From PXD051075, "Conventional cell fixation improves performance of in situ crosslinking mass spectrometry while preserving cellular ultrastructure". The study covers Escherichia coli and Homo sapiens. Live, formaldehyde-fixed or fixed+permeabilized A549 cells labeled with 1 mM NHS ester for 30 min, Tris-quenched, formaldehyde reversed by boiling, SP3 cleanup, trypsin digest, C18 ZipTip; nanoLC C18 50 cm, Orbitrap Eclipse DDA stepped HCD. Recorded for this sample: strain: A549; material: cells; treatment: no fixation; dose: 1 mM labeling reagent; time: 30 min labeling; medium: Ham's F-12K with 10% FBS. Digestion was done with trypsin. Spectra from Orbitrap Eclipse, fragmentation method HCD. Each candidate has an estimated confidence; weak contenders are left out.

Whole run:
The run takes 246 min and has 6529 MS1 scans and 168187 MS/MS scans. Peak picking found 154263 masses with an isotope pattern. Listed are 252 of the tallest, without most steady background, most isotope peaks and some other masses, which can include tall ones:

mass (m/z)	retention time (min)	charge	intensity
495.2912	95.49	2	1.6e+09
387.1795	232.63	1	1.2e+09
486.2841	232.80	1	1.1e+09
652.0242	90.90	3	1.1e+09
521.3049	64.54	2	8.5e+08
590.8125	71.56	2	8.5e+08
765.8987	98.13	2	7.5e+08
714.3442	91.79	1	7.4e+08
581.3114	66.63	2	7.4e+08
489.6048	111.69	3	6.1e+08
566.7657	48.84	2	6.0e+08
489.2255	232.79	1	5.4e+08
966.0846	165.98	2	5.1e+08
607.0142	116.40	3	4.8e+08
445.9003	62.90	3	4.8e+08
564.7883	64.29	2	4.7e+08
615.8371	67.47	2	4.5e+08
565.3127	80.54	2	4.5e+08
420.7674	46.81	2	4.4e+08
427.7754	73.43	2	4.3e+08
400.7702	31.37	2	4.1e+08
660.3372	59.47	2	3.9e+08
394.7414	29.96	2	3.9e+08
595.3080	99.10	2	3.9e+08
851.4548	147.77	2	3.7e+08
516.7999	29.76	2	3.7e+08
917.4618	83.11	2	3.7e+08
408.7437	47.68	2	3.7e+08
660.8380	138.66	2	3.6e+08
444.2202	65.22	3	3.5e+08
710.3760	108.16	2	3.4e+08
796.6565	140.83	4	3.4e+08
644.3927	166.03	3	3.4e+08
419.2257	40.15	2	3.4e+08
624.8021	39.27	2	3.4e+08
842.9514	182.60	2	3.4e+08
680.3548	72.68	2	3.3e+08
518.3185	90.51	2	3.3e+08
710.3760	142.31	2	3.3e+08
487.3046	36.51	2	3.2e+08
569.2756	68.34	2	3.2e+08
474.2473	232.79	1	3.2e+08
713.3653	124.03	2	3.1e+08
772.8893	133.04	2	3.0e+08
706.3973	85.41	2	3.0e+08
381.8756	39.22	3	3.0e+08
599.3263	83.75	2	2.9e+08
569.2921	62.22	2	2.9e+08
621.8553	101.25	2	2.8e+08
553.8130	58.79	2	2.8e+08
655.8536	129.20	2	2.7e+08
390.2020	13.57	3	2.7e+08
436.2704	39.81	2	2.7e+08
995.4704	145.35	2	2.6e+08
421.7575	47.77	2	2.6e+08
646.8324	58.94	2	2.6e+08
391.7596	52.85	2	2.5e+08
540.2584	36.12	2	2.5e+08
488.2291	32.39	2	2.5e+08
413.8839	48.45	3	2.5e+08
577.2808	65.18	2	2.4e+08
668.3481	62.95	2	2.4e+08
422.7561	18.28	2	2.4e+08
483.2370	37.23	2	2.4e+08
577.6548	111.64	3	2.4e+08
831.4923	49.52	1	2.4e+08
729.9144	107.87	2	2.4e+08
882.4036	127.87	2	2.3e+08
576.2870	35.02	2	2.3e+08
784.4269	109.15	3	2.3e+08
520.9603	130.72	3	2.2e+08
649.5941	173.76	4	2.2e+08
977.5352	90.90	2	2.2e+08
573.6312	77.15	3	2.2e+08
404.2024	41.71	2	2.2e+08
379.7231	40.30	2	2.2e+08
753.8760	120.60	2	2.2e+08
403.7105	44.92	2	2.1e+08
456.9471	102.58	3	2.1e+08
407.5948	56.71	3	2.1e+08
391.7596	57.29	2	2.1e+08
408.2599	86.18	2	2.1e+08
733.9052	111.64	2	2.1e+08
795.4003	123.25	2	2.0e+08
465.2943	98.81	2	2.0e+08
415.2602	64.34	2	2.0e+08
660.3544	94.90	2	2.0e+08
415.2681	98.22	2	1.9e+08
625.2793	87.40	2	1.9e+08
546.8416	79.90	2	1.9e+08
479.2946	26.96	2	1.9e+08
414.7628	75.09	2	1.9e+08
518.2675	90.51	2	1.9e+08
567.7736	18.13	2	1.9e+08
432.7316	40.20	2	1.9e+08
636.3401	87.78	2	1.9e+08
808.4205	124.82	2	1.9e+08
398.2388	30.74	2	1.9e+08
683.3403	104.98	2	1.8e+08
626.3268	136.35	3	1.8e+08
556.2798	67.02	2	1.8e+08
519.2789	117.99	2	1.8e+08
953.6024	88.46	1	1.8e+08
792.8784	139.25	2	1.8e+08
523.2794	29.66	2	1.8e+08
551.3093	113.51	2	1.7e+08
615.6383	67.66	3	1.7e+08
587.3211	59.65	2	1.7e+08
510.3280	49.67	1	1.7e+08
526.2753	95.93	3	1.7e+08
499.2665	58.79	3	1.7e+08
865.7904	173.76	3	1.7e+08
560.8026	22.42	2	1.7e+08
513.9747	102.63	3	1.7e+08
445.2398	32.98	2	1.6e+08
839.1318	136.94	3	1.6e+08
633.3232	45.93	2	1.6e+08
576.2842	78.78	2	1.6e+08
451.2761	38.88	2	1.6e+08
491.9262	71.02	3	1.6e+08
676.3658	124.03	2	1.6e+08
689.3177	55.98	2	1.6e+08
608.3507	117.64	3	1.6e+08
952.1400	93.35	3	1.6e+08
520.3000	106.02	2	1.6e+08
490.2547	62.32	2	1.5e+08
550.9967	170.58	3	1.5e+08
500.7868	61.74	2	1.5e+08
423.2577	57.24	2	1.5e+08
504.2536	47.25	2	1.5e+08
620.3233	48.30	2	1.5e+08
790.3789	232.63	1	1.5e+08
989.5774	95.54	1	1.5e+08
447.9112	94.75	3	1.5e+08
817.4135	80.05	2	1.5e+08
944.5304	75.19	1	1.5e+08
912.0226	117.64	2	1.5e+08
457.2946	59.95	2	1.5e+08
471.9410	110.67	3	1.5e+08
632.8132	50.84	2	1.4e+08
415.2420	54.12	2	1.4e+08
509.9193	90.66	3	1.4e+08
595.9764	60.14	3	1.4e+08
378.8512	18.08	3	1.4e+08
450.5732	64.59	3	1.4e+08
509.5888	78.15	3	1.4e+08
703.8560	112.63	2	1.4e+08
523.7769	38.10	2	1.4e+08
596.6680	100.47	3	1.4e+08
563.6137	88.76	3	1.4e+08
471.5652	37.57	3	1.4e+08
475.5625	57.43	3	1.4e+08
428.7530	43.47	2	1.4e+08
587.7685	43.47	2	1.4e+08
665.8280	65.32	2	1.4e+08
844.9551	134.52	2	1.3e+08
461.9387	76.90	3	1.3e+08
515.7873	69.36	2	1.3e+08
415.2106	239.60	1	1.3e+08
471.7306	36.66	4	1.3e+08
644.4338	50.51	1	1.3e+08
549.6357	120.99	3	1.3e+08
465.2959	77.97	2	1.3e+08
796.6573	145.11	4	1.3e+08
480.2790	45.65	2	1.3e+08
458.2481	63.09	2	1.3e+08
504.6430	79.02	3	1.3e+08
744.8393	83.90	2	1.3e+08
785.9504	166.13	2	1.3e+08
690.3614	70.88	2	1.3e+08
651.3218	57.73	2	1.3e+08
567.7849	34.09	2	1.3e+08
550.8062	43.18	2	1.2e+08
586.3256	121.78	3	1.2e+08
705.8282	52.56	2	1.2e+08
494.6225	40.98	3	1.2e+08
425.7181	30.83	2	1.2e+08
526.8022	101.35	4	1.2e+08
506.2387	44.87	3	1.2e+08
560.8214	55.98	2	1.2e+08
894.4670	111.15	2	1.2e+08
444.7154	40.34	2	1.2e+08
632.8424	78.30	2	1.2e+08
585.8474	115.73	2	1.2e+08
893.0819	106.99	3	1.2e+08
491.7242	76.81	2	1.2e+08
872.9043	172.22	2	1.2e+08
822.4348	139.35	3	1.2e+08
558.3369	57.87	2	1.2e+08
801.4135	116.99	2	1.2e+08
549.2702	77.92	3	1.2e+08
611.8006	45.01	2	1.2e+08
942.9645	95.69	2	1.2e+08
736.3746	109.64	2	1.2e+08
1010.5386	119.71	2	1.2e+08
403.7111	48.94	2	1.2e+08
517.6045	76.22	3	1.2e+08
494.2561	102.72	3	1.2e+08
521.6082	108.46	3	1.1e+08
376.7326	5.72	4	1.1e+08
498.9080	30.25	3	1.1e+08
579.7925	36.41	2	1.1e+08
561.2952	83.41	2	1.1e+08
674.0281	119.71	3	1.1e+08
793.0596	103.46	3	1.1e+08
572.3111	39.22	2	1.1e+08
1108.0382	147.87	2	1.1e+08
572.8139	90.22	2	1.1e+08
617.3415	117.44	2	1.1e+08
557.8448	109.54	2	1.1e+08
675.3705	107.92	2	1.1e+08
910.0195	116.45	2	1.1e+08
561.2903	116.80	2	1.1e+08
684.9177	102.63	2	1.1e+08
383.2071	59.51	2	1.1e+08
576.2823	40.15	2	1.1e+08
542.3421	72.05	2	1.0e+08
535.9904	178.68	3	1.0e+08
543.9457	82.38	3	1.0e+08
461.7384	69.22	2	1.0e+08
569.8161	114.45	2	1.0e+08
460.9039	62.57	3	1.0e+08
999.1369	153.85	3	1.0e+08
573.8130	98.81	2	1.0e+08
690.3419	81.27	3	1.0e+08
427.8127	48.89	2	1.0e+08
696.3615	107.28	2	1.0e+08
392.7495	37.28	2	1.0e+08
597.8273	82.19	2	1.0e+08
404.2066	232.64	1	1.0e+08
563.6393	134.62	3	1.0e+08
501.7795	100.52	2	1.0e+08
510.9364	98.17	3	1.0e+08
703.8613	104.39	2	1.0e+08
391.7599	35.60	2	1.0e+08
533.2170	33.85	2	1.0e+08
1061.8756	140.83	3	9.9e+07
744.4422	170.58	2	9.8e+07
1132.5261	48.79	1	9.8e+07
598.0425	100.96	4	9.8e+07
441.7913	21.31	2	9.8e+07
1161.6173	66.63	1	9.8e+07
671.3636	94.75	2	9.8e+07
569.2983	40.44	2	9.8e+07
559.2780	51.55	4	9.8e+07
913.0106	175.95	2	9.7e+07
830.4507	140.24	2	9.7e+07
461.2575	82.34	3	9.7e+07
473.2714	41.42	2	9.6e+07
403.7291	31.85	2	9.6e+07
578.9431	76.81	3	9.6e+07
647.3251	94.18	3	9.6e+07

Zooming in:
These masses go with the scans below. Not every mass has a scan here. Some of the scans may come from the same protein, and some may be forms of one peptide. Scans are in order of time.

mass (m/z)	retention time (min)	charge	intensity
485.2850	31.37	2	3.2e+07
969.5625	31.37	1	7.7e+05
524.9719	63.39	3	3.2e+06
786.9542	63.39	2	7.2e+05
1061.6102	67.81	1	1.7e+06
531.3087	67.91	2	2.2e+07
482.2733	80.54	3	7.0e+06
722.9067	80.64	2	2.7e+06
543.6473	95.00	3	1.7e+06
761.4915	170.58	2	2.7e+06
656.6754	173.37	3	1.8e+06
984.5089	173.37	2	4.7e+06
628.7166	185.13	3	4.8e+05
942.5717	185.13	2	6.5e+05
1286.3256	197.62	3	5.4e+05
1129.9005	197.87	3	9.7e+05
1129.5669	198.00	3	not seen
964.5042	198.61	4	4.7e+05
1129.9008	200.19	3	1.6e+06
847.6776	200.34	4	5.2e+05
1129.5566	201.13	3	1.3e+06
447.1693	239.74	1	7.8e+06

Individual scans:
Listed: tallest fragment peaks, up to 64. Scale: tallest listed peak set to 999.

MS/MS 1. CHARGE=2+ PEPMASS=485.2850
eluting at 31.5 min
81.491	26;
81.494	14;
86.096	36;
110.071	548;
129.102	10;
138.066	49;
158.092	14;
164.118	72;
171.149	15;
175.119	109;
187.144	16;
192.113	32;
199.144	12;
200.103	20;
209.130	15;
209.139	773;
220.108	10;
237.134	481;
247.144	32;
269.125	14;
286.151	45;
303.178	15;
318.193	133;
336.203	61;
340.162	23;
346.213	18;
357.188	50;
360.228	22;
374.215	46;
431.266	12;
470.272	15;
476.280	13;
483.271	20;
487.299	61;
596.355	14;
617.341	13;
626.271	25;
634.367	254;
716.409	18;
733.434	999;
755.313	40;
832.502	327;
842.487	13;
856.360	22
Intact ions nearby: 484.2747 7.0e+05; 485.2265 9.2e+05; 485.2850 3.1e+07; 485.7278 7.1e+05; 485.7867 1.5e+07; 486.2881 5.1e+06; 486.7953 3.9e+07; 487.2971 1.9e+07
Annotation:
86.096  immonium L/I
110.071  immonium H
158.092  y1-NH3
171.149  internal VV-CO
175.119  y1
199.144  internal VV
200.103  internal AQ
209.139  a2
237.134  b2
247.144  internal VF
286.151  y2-NH3
303.178  y2
318.193  b3-H2O
336.203  b3
346.213  internal VVF
357.188  y3-NH3
360.228  internal VFI
374.215  y3
431.266  internal VFIA
470.272  y4-NH3
476.280  precursor-H2O++
483.271  b4
487.299  y4
596.355  b5
617.341  y5-NH3
634.367  y5
716.409  y6-NH3
733.434  y6
832.502  y7
Ranked matches:
1. HVVFIAQR [99%]

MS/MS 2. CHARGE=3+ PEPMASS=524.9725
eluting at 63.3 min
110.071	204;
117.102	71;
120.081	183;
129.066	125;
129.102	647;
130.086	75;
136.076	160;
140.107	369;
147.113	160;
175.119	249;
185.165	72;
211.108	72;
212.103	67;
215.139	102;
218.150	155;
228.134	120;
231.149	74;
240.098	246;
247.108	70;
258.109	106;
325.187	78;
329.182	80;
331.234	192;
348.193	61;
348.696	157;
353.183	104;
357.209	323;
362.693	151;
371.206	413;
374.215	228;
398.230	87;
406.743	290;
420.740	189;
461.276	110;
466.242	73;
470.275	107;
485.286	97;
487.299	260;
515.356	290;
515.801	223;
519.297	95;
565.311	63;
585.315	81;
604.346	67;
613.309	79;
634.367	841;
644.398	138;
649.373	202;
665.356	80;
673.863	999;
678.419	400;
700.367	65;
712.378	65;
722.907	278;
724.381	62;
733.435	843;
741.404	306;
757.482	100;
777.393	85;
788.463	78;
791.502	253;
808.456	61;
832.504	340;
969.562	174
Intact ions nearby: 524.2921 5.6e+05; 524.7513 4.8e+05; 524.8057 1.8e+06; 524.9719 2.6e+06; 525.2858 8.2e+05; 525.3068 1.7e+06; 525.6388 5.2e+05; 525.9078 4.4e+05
Relative to scan 1, this peptide measures about 603.34 Da heavier. The peaks in common include that scan's y1, y3, y4, y5, y6 and y7.
Annotation:
110.071  immonium H
120.081  immonium F
175.119  y1
329.182  internal SGK(prop)
362.693  b6-NH3++
371.206  b6++
374.215  y3
420.740  b7++
466.242  internal SGK(prop)H
470.275  b8++
485.286  y8++
487.299  y4
519.297  precursor-NH3+++
604.346  b5
634.367  y5
649.373  y11++
722.907  y12++
724.381  b6-NH3
733.435  y6
741.404  b6
832.504  y7
969.562  y8
Ranked matches:
1. KFSGK(prop)HVVFIAQR [90%]

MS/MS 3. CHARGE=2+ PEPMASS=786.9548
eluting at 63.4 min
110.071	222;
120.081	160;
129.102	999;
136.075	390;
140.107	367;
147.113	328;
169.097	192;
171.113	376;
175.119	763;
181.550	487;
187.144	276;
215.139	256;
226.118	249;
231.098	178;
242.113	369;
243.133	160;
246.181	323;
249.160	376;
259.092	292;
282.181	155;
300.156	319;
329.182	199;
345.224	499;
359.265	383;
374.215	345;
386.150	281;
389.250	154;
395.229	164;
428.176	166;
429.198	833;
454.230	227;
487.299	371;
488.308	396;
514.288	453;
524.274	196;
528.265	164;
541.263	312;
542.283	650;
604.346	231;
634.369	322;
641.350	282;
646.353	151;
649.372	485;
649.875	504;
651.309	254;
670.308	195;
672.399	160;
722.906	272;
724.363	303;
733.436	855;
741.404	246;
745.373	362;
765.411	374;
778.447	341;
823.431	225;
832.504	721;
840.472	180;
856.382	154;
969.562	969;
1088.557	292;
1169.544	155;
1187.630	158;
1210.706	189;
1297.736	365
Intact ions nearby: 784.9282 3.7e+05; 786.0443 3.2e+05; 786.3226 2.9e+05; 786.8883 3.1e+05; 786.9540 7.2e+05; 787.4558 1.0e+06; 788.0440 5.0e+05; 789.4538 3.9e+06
The same neutral mass as scan 2, in a different charge state and at about the same time. Shared peaks include that scan's y3, y4, y5, y6, y7, y8, y11++ and y12++.
Annotation:
110.071  immonium H
120.081  immonium F
175.119  y1
329.182  internal SGK(prop)
374.215  y3
487.299  y4
604.346  b5
634.369  y5
649.372  y11++
649.875  y11++ M+1
722.906  y12++
733.436  y6
741.404  b6
778.447  precursor-NH3++
832.504  y7
840.472  b7
969.562  y8
1210.706  y10
1297.736  y11
Ranked matches:
1. KFSGK(prop)HVVFIAQR [90%]

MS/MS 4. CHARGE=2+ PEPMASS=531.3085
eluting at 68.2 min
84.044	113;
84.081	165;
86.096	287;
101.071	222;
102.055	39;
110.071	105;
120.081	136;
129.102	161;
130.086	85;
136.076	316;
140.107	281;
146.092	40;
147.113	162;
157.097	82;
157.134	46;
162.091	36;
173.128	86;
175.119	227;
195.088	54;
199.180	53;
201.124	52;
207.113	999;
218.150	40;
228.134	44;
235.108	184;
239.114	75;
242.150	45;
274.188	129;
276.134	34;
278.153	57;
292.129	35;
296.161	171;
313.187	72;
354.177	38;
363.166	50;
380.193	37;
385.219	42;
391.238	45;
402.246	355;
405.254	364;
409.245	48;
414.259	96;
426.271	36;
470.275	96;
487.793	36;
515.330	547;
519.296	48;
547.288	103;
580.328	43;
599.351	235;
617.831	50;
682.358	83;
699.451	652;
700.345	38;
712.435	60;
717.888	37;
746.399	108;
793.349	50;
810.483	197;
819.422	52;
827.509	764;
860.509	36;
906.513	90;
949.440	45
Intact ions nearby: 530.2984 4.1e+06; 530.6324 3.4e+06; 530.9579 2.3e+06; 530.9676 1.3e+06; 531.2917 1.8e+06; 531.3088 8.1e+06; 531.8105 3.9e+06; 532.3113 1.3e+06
Annotation:
84.044  immonium Q-NH3
86.096  immonium L/I
101.071  immonium Q
120.081  immonium F
175.119  y1
207.113  a2
228.134  internal QV
235.108  b2
242.150  internal IQ
274.188  y2
276.134  internal FQ
313.187  internal QK(prop)
363.166  b3
385.219  y3-NH3
402.246  y3
414.259  y6++
426.271  internal QK(prop)I
487.793  y7++
515.330  y4
519.296  a4
547.288  b4
699.451  y5
810.483  y6-NH3
827.509  y6
Ranked matches:
1. SFQK(prop)IQVR [90%]

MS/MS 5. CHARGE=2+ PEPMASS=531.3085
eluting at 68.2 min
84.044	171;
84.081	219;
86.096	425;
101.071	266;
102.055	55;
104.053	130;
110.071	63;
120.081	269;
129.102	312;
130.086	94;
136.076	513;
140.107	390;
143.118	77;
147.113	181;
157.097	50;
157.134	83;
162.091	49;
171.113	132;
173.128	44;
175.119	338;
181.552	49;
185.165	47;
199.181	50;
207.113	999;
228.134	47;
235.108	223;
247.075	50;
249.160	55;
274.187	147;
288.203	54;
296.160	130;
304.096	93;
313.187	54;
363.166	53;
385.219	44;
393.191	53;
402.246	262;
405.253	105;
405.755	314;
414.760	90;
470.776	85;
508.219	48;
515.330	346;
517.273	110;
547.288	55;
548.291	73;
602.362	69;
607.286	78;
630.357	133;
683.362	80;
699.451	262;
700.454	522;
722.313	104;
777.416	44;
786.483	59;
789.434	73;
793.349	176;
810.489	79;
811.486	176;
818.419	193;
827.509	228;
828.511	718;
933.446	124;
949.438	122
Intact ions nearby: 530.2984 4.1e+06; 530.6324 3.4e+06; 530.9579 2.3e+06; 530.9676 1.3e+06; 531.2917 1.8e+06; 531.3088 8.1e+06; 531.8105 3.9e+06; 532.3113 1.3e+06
Same precursor as scan 4 and at about the same time. Shared peaks include that scan's b3, b4, y1, y2, y3, y4, y5 and y6.
Annotation:
84.044  immonium Q-NH3
86.096  immonium L/I
101.071  immonium Q
120.081  immonium F
175.119  y1
207.113  a2
235.108  b2
274.187  y2
363.166  b3
385.219  y3-NH3
402.246  y3
515.330  y4
547.288  b4
699.451  y5
810.489  y6-NH3
827.509  y6
Ranked matches:
1. SFQK(prop)IQVR [90%]

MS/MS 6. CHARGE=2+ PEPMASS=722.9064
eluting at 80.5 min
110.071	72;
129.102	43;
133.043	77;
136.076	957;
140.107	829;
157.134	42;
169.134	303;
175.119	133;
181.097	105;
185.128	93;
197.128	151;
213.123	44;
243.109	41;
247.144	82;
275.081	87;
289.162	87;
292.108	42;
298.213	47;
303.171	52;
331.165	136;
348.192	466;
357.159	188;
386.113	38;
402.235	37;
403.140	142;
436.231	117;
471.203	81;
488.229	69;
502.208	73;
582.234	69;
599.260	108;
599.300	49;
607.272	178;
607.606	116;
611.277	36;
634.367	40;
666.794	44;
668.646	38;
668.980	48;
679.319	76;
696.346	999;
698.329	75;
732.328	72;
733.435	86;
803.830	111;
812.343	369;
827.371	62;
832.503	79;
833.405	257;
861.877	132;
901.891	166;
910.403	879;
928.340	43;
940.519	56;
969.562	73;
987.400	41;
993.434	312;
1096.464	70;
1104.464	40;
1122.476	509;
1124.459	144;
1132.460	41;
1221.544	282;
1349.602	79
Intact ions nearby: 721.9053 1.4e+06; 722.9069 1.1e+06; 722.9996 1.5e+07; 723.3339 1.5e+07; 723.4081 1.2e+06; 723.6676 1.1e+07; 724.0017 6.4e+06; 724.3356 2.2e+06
Annotation:
110.071  immonium H
175.119  y1
634.367  y5
733.435  y6
832.503  y7
969.562  y8
Ranked matches:
1. FSGK(prop)HVVFIAQR [30%]

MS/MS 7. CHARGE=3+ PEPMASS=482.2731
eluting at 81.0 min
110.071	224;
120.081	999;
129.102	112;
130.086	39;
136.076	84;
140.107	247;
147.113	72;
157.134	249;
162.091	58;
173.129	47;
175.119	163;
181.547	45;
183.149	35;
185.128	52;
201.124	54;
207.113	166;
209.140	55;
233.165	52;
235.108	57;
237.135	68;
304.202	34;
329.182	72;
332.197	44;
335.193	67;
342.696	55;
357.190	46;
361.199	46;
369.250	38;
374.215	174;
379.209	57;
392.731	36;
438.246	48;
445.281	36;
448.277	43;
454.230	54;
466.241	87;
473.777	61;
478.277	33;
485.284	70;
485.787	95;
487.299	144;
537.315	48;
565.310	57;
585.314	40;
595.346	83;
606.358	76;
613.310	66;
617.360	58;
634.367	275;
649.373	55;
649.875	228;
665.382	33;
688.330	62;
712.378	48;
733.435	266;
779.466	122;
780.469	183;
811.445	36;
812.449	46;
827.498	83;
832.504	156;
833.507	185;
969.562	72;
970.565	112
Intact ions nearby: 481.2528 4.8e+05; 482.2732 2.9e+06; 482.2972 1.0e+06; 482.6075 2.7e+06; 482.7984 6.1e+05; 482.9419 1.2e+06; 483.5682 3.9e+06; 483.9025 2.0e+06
Compared with scan 3, this peptide measures about 128.10 Da lighter. The peaks in common include scan 3's y1, y3, y4, y5, y6, y7, y8 and y11++. Shifted by that mass: scan 3's b6 to 613.310 (b5 here), b7 to 712.378 (b6 here).
Annotation:
110.071  immonium H
120.081  immonium F
157.134  internal IA-CO
175.119  y1
185.128  internal IA
207.113  a2
209.140  internal HV-CO
235.108  b2
237.135  internal HV
329.182  internal SGK(prop)
332.197  internal FIA
357.190  y3-NH3
374.215  y3
379.209  internal GK(prop)H
466.241  internal SGK(prop)H
478.277  internal GK(prop)HV
485.284  y8++
487.299  y4
585.314  a5
613.310  b5
634.367  y5
649.373  y11++
712.378  b6
733.435  y6
811.445  b7
832.504  y7
969.562  y8
Ranked matches:
1. FSGK(prop)HVVFIAQR [90%]

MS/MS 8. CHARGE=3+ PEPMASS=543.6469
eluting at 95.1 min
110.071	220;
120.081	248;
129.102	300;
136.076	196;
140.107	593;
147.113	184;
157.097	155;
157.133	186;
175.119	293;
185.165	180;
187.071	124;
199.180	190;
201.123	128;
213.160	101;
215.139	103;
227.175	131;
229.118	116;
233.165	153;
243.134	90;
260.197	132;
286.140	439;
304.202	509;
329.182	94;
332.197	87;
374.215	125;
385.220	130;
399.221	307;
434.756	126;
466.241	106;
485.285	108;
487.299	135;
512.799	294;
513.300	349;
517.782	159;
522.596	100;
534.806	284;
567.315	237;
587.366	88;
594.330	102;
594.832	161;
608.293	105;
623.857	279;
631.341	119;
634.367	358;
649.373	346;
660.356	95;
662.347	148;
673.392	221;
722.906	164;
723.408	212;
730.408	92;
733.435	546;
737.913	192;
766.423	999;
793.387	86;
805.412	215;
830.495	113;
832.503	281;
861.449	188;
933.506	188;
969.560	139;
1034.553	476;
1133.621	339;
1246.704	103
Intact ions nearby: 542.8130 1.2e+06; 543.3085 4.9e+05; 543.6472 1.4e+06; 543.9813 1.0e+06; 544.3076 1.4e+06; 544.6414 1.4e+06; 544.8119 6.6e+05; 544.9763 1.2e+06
Against scan 2, this peptide measures about 56.02 Da heavier. The peaks in common include that scan's y4, y5, y6, y7, y8, y8++, y11++ and y12++. Shifted by that mass, divided by the ion's charge: that scan's b6++ to 399.221.
Annotation:
110.071  immonium H
120.081  immonium F
157.133  a1
175.119  y1
304.202  a2
329.182  internal SGK(prop)
332.197  b2
374.215  y3
399.221  b6++
466.241  internal SGK(prop)H
485.285  y8++
487.299  y4
634.367  y5
649.373  y11++
722.906  y12++
723.408  y12++ M+1
733.435  y6
832.503  y7
969.560  y8
Ranked matches:
1. K(prop)FSGK(prop)HVVFIAQR [85%]

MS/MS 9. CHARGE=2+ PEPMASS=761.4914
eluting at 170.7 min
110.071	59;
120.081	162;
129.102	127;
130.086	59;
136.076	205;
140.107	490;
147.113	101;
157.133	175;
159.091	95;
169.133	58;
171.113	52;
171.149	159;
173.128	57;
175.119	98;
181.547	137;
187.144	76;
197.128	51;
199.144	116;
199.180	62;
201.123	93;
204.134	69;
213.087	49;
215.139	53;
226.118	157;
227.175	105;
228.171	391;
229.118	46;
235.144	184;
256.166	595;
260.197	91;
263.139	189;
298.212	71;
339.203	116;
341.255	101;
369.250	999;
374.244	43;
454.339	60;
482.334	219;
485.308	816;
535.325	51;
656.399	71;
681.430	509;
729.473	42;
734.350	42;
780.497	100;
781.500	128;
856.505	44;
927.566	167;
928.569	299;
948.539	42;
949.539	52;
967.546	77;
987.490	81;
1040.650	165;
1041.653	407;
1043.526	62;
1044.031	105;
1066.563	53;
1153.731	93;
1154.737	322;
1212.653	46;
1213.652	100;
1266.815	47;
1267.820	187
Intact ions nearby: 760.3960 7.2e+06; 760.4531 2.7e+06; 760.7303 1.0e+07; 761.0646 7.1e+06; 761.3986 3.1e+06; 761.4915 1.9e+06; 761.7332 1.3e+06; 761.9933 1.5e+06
Annotation:
120.081  immonium F
129.102  y1-H2O
130.086  y1-NH3
147.113  y1
157.133  a1
169.133  internal VP-CO
197.128  internal VP
199.180  internal II-CO
226.118  internal PQ
227.175  internal II
228.171  a2
256.166  b2
260.197  y2
298.212  internal AII
339.203  internal PQL
341.255  a3
369.250  b3
374.244  internal IIF
454.339  a4
482.334  b4
485.308  y4
535.325  internal PVPQL
681.430  y6
780.497  y7
927.566  y8
1040.650  y9
1153.731  y10
1266.815  y11
Ranked matches:
1. K(prop)AIIIFVPVPQLK [90%]

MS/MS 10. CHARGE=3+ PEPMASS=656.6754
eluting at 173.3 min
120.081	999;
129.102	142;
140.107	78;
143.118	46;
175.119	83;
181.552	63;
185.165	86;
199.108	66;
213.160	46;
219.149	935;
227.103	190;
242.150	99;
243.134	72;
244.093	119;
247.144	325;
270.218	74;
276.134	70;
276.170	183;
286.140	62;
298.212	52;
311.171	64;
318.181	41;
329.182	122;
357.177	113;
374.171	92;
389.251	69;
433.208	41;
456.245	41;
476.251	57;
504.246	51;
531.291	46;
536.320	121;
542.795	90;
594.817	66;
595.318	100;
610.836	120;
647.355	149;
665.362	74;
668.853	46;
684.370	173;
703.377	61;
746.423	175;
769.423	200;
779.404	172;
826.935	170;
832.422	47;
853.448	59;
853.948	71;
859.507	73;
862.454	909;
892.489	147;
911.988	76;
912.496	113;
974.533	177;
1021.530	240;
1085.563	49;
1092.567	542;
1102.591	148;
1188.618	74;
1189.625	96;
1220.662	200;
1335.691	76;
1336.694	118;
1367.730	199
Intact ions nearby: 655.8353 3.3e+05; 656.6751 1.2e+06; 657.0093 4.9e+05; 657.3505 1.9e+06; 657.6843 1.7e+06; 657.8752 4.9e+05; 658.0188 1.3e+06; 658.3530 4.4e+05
Annotation:
120.081  immonium F
242.150  y2-H2O
243.134  y2-NH3
270.218  a2
298.212  b2
594.817  b10++
1188.618  b10
1189.625  b10 M+1
1335.691  b11
1336.694  b11 M+1
Ranked matches:
1. K(prop)LTGKDVNFEFPEFQL [30%]

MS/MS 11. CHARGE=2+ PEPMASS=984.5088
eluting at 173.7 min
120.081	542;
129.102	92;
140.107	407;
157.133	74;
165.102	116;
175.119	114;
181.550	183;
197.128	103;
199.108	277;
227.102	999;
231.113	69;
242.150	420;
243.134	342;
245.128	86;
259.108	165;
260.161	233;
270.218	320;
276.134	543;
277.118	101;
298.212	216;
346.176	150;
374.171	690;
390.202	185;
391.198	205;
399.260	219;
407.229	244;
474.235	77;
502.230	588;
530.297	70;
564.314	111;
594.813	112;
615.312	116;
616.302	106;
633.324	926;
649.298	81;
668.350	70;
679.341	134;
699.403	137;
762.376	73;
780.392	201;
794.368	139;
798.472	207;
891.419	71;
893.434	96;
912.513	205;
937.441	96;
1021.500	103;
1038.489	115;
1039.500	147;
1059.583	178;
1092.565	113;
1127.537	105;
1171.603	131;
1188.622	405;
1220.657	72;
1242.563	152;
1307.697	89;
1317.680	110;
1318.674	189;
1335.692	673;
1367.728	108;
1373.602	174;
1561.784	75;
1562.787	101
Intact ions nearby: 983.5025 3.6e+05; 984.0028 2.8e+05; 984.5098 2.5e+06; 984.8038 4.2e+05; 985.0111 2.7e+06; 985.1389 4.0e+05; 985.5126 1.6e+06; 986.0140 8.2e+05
Annotation:
120.081  immonium F
157.133  a1
199.108  internal PE-CO
227.102  internal PE
242.150  y2-H2O
243.134  y2-NH3
245.128  internal FP
259.108  internal FE-H2O
260.161  y2
270.218  a2
276.134  internal FQ
277.118  internal FE
298.212  b2
374.171  internal EFP
390.202  y3-NH3
399.260  b3
407.229  y3
502.230  internal PEFQ
530.297  b9++
594.813  b10++
615.312  y5-H2O
616.302  y5-NH3
633.324  y5
668.350  b11++
699.403  b6
762.376  y6-H2O
780.392  y6
798.472  b7
891.419  y7-H2O
912.513  b8
1038.489  y8-H2O
1039.500  y8-H2O M+1
1059.583  b9
1171.603  b10-NH3
1188.622  b10
1307.697  a11
1317.680  b11-H2O
1318.674  b11-NH3
1335.692  b11
1561.784  b13
1562.787  b13 M+1
Ranked matches:
1. K(prop)LTGKDVNFEFPEFQL [75%]
2. KLTGK(prop)DVNFEFPEFQL [5%]

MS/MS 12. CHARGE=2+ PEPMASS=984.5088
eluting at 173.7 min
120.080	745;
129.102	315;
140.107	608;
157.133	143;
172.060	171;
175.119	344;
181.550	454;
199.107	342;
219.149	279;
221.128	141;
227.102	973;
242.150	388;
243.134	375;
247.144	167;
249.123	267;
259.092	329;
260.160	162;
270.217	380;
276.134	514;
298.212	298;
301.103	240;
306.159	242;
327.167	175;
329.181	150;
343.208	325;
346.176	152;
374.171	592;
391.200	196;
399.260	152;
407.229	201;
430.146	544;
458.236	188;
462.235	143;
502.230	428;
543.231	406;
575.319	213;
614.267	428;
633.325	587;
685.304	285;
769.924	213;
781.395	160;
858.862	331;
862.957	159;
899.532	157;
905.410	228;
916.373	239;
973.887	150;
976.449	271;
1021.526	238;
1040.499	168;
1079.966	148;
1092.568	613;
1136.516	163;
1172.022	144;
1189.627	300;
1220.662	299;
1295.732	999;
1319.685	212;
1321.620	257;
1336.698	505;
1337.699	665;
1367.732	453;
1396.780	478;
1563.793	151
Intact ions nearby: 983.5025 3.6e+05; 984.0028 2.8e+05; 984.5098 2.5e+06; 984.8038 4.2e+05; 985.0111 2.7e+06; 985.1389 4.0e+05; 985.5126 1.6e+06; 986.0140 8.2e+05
Annotation:
120.080  immonium F
157.133  a1
242.150  y2-H2O
243.134  y2-NH3
260.160  y2
270.217  a2
298.212  b2
399.260  b3
407.229  y3
633.325  y5
781.395  b13++
Ranked matches:
1. K(prop)LTGKDVNFEFPEFQL [40%]

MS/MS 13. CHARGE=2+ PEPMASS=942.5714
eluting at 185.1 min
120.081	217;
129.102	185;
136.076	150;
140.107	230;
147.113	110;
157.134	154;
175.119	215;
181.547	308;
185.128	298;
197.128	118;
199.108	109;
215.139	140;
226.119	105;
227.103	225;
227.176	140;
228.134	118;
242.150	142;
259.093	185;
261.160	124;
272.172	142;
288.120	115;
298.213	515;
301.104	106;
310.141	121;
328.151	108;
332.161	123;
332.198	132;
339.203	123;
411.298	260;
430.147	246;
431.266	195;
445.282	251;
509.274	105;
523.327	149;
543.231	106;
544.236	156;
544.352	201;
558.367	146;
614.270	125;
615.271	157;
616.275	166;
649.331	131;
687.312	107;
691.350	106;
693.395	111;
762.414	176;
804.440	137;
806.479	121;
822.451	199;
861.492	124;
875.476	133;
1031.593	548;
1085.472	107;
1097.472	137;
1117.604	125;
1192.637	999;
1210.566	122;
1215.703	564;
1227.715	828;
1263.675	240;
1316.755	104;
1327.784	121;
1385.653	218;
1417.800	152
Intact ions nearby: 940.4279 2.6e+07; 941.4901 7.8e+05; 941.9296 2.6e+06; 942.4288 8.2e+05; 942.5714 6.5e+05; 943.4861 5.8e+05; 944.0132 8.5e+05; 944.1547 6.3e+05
Annotation:
120.081  immonium F
129.102  y1-H2O
147.113  y1
157.134  a2
185.128  b2
298.213  b3
339.203  internal PQL
411.298  b4
509.274  y4
523.327  internal PQLK(prop)
558.367  b5
693.395  y5
806.479  y6
1031.593  y8
1227.715  y10
Ranked matches:
1. AIIIFVPVPQLK(prop)SFQK [90%]

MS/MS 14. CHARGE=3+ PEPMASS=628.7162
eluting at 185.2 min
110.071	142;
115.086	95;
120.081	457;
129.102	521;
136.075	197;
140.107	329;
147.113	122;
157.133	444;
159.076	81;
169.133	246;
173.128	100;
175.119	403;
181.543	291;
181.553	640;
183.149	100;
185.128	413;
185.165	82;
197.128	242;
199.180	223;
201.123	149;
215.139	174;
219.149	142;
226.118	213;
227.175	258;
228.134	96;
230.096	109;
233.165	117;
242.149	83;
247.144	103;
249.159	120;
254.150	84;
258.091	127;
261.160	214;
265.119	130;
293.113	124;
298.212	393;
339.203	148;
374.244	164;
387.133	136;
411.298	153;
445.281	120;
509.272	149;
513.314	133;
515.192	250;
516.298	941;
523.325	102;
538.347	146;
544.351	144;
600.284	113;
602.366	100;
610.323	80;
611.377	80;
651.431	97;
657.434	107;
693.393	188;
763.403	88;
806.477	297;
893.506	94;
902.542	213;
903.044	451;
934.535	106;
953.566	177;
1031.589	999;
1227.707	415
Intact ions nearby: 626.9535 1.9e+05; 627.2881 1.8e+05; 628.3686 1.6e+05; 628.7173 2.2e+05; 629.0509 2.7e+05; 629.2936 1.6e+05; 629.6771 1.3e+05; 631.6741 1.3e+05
Same neutral mass as scan 13, in a different charge state and at about the same time. Recurring here: scan 13's b3, b4, y1, y4, y5, y6, y8 and y10.
Annotation:
120.081  immonium F
129.102  y1-H2O
147.113  y1
157.133  a2
185.128  b2
298.212  b3
339.203  internal PQL
374.244  internal IIF
411.298  b4
509.272  y4
516.298  y8++
523.325  internal PQLK(prop)
657.434  b6
693.393  y5
806.477  y6
934.535  y7
1031.589  y8
1227.707  y10
Ranked matches:
1. AIIIFVPVPQLK(prop)SFQK [90%]

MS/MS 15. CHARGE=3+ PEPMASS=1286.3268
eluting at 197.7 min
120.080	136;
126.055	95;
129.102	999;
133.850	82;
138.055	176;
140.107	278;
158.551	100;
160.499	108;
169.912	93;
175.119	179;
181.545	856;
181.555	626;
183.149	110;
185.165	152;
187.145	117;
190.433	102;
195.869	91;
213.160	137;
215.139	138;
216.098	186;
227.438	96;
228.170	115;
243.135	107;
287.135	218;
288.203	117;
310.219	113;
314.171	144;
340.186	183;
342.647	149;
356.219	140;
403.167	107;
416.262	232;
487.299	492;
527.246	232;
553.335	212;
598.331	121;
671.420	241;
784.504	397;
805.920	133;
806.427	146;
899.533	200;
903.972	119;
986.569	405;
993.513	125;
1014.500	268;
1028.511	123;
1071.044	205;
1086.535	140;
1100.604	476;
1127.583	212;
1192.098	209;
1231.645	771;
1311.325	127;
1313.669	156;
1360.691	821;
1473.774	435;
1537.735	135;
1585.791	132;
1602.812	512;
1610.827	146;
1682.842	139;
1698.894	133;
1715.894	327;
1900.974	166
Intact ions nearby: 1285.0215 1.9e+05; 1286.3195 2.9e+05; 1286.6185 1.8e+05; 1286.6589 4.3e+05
Annotation:
120.080  immonium F
175.119  y1
185.165  a2
213.160  b2
215.139  internal LE-CO
216.098  internal SQ
228.170  internal VK
243.135  internal LE
287.135  internal SQA
288.203  y2
356.219  internal LLE
416.262  y3
487.299  y4
527.246  internal PN(deam)GEK
553.335  b5
671.420  y5
784.504  y6
899.533  y7
986.569  y8
1014.500  b19++
1071.044  b20++
1100.604  y9
1127.583  b21++
1192.098  b22++
1231.645  y10
1360.691  y11
1473.774  y12
1585.791  y13-NH3
1602.812  y13
1715.894  y14
Ranked matches:
1. IVKPN(deam)GEKPDEFESGISQALLELEMNSDLK(prop)AQLR isolated at M+1 [40%]

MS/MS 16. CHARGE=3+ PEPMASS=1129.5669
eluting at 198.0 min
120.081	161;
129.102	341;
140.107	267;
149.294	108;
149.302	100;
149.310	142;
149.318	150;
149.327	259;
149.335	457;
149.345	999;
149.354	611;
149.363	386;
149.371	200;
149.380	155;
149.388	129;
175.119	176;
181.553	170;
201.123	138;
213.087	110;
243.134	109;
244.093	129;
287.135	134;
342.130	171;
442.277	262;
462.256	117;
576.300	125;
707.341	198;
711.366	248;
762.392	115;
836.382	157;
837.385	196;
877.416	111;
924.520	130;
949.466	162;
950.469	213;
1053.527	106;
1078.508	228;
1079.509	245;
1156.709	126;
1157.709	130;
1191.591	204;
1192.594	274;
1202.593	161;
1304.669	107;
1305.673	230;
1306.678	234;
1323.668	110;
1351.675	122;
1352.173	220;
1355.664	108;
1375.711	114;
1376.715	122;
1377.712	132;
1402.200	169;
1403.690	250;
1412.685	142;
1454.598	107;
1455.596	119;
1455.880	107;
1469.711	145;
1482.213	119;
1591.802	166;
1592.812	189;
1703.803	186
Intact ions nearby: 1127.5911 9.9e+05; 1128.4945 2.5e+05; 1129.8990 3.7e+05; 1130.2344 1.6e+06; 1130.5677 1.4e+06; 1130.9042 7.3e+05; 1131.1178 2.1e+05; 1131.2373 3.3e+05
Annotation:
120.081  immonium F
129.102  y1-H2O
462.256  y4
576.300  y5
707.341  y6
836.382  y7
949.466  y8
1053.527  y19-H2O++
1078.508  y9
1079.509  y9 M+1
1191.591  y10
1192.594  y10 M+1
1304.669  y11
1375.711  y12
1376.715  y12 M+1
1377.712  y12 M+2
Ranked matches:
1. IVK(prop)PNGEKPDEFESGISQALLELEMNSDLK [30%]
2. IVKPNGEK(prop)PDEFESGISQALLELEMNSDLK [10%]

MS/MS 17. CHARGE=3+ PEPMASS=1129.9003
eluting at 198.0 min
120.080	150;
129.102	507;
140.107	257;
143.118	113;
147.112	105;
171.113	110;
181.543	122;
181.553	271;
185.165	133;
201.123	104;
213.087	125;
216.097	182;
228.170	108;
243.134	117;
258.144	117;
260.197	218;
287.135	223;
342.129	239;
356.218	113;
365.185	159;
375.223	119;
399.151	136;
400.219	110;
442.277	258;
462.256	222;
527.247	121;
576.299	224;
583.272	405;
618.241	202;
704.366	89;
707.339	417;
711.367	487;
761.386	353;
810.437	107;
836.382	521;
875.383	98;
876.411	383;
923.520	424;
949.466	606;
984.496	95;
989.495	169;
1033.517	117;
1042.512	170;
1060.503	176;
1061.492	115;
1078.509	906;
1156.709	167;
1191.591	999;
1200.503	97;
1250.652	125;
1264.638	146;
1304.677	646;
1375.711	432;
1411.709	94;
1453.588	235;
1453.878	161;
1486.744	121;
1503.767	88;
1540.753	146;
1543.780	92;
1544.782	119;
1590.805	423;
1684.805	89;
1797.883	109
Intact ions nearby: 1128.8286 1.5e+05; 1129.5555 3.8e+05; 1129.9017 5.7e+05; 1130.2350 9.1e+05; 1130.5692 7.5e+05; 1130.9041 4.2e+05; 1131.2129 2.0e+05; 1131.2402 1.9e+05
Annotation:
120.080  immonium F
129.102  y1-H2O
143.118  internal GI-CO
147.112  y1
171.113  internal GI
185.165  a2
201.123  internal IS
213.087  internal PD
216.097  internal SQ
243.134  internal LE
258.144  internal EK
260.197  y2
287.135  internal SQA
342.129  internal PDE
356.218  internal LLE
375.223  y3
400.219  internal ISQA
462.256  y4
576.299  y5
618.241  internal PDEFE
707.339  y6
836.382  y7
923.520  b8
949.466  y8
1033.517  b19-H2O++
1042.512  b19++
1060.503  y9-H2O
1061.492  y9-NH3
1078.509  y9
1191.591  y10
1264.638  b11
1304.677  y11
1375.711  y12
1411.709  b12
1486.744  y13-NH3
1503.767  y13
1540.753  b13
1590.805  y14
1684.805  b15
1797.883  b16
Ranked matches:
1. IVK(cam)PNGEKPDEFESGISQALLELEMNSDLK [40%]
2. IVKPNGEK(cam)PDEFESGISQALLELEMNSDLK [40%]

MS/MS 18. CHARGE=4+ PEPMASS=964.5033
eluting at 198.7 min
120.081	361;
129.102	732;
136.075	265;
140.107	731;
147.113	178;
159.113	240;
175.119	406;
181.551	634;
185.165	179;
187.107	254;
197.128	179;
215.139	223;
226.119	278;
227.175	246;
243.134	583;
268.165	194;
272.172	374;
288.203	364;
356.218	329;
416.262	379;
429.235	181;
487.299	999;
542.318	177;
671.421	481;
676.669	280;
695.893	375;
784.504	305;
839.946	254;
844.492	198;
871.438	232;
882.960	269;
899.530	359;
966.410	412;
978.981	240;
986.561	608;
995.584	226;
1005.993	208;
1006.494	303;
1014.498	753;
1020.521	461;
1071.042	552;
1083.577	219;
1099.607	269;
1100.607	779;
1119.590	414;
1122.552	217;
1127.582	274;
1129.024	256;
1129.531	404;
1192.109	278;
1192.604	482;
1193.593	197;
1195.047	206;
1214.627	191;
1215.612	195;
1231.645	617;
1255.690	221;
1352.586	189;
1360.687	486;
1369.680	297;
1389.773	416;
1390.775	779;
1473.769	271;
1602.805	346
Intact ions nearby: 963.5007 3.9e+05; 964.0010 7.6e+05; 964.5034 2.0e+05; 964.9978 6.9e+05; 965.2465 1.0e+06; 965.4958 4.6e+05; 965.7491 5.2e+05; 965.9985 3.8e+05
Annotation:
120.081  immonium F
175.119  y1
185.165  a2
268.165  b5-NH3++
288.203  y2
356.218  internal LLE
416.262  y3
487.299  y4
671.421  y5
784.504  y6
899.530  y7
986.561  y8
1083.577  y9-NH3
1100.607  y9
1214.627  y10-NH3
1231.645  y10
1360.687  y11
1369.680  b25-NH3++
1473.769  y12
1602.805  y13
Ranked matches:
1. IVKPNGEKPDEFESGISQALLELEMNSDLK(prop)AQLR [40%]

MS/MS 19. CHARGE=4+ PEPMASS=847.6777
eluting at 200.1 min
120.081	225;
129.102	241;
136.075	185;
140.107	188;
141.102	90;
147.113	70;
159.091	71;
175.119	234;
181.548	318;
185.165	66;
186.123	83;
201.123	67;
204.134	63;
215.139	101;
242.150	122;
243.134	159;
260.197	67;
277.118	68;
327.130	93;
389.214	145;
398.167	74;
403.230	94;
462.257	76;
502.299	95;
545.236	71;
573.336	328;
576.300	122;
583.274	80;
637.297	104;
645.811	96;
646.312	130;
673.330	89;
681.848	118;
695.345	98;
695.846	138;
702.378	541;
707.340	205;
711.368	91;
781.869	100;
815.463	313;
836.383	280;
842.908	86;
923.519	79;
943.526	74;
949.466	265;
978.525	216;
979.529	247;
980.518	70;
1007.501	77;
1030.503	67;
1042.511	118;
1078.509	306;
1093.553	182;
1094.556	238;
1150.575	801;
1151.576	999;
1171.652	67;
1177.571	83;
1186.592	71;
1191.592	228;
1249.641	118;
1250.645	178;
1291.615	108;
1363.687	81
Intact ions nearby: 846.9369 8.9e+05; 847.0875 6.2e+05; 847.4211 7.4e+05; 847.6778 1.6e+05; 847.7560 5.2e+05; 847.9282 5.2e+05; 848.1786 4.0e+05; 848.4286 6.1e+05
Annotation:
120.081  immonium F
129.102  y1-H2O
147.113  y1
185.165  a2
260.197  y2
398.167  internal PNGE
462.257  y4
576.300  y5
695.345  b19+++
707.340  y6
836.383  y7
842.908  b15++
949.466  y8
1042.511  b19++
1078.509  y9
1191.592  y10
Ranked matches:
1. IVKPNGEK(cam)PDEFESGISQALLELEMNSDLK [15%]
2. IVK(cam)PNGEKPDEFESGISQALLELEMNSDLK [15%]

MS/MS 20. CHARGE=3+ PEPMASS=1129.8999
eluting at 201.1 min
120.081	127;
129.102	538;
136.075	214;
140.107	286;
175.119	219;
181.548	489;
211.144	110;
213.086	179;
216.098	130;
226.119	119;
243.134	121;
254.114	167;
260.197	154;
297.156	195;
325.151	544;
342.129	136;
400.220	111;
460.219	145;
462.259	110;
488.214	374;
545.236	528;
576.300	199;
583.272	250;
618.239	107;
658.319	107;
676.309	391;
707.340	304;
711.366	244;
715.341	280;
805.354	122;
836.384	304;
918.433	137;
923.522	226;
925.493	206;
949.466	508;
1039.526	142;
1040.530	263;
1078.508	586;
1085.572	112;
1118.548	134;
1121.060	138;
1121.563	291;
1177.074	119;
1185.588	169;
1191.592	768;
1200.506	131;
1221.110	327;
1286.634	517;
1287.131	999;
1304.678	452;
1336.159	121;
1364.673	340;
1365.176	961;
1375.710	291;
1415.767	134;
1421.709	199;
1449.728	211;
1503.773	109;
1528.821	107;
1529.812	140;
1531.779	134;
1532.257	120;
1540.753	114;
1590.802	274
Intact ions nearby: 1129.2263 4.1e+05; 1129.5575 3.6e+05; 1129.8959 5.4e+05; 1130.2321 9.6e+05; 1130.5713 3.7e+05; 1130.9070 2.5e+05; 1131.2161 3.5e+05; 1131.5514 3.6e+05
Annotation:
120.081  immonium F
129.102  y1-H2O
260.197  y2
342.129  internal PDE
400.220  internal ISQA
462.259  y4
488.214  internal LEMN
576.300  y5
618.239  internal PDEFE
707.340  y6
836.384  y7
949.466  y8
1078.508  y9
1118.548  y20-NH3++
1191.592  y10
1304.678  y11
1375.710  y12
1503.773  y13
1540.753  b13
1590.802  y14
Ranked matches:
1. IVK(cam)PNGEKPDEFESGISQALLELEMNSDLK [20%]
2. IVKPNGEK(cam)PDEFESGISQALLELEMNSDLK [20%]

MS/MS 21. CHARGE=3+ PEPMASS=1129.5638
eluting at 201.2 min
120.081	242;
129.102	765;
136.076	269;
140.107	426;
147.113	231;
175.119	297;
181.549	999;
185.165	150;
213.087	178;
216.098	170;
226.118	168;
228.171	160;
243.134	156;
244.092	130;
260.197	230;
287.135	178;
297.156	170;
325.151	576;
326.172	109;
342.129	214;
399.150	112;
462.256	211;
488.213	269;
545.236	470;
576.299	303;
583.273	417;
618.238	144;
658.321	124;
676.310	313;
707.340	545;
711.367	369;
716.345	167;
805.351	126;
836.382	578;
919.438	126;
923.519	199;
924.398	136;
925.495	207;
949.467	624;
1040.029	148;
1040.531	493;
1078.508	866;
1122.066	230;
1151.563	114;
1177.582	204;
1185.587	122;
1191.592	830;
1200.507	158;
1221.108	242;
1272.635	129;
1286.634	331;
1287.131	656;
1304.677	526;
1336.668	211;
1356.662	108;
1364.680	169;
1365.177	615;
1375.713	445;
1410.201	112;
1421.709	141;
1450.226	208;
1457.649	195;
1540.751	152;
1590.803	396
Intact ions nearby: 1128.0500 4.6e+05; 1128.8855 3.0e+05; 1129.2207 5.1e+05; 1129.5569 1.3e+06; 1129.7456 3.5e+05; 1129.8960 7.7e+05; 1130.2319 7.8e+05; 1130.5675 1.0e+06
Annotation:
120.081  immonium F
129.102  y1-H2O
147.113  y1
185.165  a2
260.197  y2
287.135  internal SQA
342.129  internal PDE
462.256  y4
576.299  y5
618.238  internal PDEFE
707.340  y6
836.382  y7
949.467  y8
1078.508  y9
1191.592  y10
1304.677  y11
1375.713  y12
1590.803  y14
Ranked matches:
1. IVK(prop)PNGEKPDEFESGISQALLELEMNSDLK [30%]
2. IVKPNGEK(prop)PDEFESGISQALLELEMNSDLK [10%]

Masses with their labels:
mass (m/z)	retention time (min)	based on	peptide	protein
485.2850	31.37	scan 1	HVVFIAQR	RPS7
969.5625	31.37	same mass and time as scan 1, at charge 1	HVVFIAQR	RPS7
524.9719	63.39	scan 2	KFSGK(prop)HVVFIAQR	RPS7
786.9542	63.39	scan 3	KFSGK(prop)HVVFIAQR	RPS7
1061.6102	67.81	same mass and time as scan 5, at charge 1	SFQK(prop)IQVR	RPS7
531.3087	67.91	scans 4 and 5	SFQK(prop)IQVR	RPS7
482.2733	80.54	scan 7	FSGK(prop)HVVFIAQR	RPS7
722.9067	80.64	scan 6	FSGK(prop)HVVFIAQR (only a guess)	RPS7, if the peptide is right
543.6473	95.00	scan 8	K(prop)FSGK(prop)HVVFIAQR	RPS7
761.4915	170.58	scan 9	K(prop)AIIIFVPVPQLK	RPS7
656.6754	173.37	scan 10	K(prop)LTGKDVNFEFPEFQL (only a guess)	RPS7, if the peptide is right
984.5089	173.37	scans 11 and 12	K(prop)LTGKDVNFEFPEFQL (site uncertain)	RPS7
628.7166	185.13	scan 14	AIIIFVPVPQLK(prop)SFQK	RPS7
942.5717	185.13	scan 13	AIIIFVPVPQLK(prop)SFQK	RPS7
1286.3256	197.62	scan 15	IVKPN(deam)GEKPDEFESGISQALLELEMNSDLK(prop)AQLR isolated at M+1 (only a guess)	RPS7, if the peptide is right
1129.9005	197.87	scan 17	IVK(cam)PNGEKPDEFESGISQALLELEMNSDLK (only a guess)	RPS7, if the peptide is right
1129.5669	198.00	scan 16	IVK(prop)PNGEKPDEFESGISQALLELEMNSDLK (only a guess)	RPS7, if the peptide is right
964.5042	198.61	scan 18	IVKPNGEKPDEFESGISQALLELEMNSDLK(prop)AQLR (only a guess)	RPS7, if the peptide is right
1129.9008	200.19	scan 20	IVK(cam)PNGEKPDEFESGISQALLELEMNSDLK (only a guess)	RPS7, if the peptide is right
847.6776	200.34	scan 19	IVKPNGEK(cam)PDEFESGISQALLELEMNSDLK (only a guess)	RPS7, if the peptide is right
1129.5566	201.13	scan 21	IVK(prop)PNGEKPDEFESGISQALLELEMNSDLK (only a guess)	RPS7, if the peptide is right
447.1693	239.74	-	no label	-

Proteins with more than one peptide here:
- Scans 1, 2, 3, 4, 5, 7, 8, 9, 11, 13 and 14: 7 peptides of Small ribosomal subunit protein eS7 (RPS7, P62081). These scans cover residues 58-78, 86-98 and 179-194 of its 194 residues. Scans 6, 10, 12, 15, 16, 17, 18, 19, 20 and 21 may belong here too.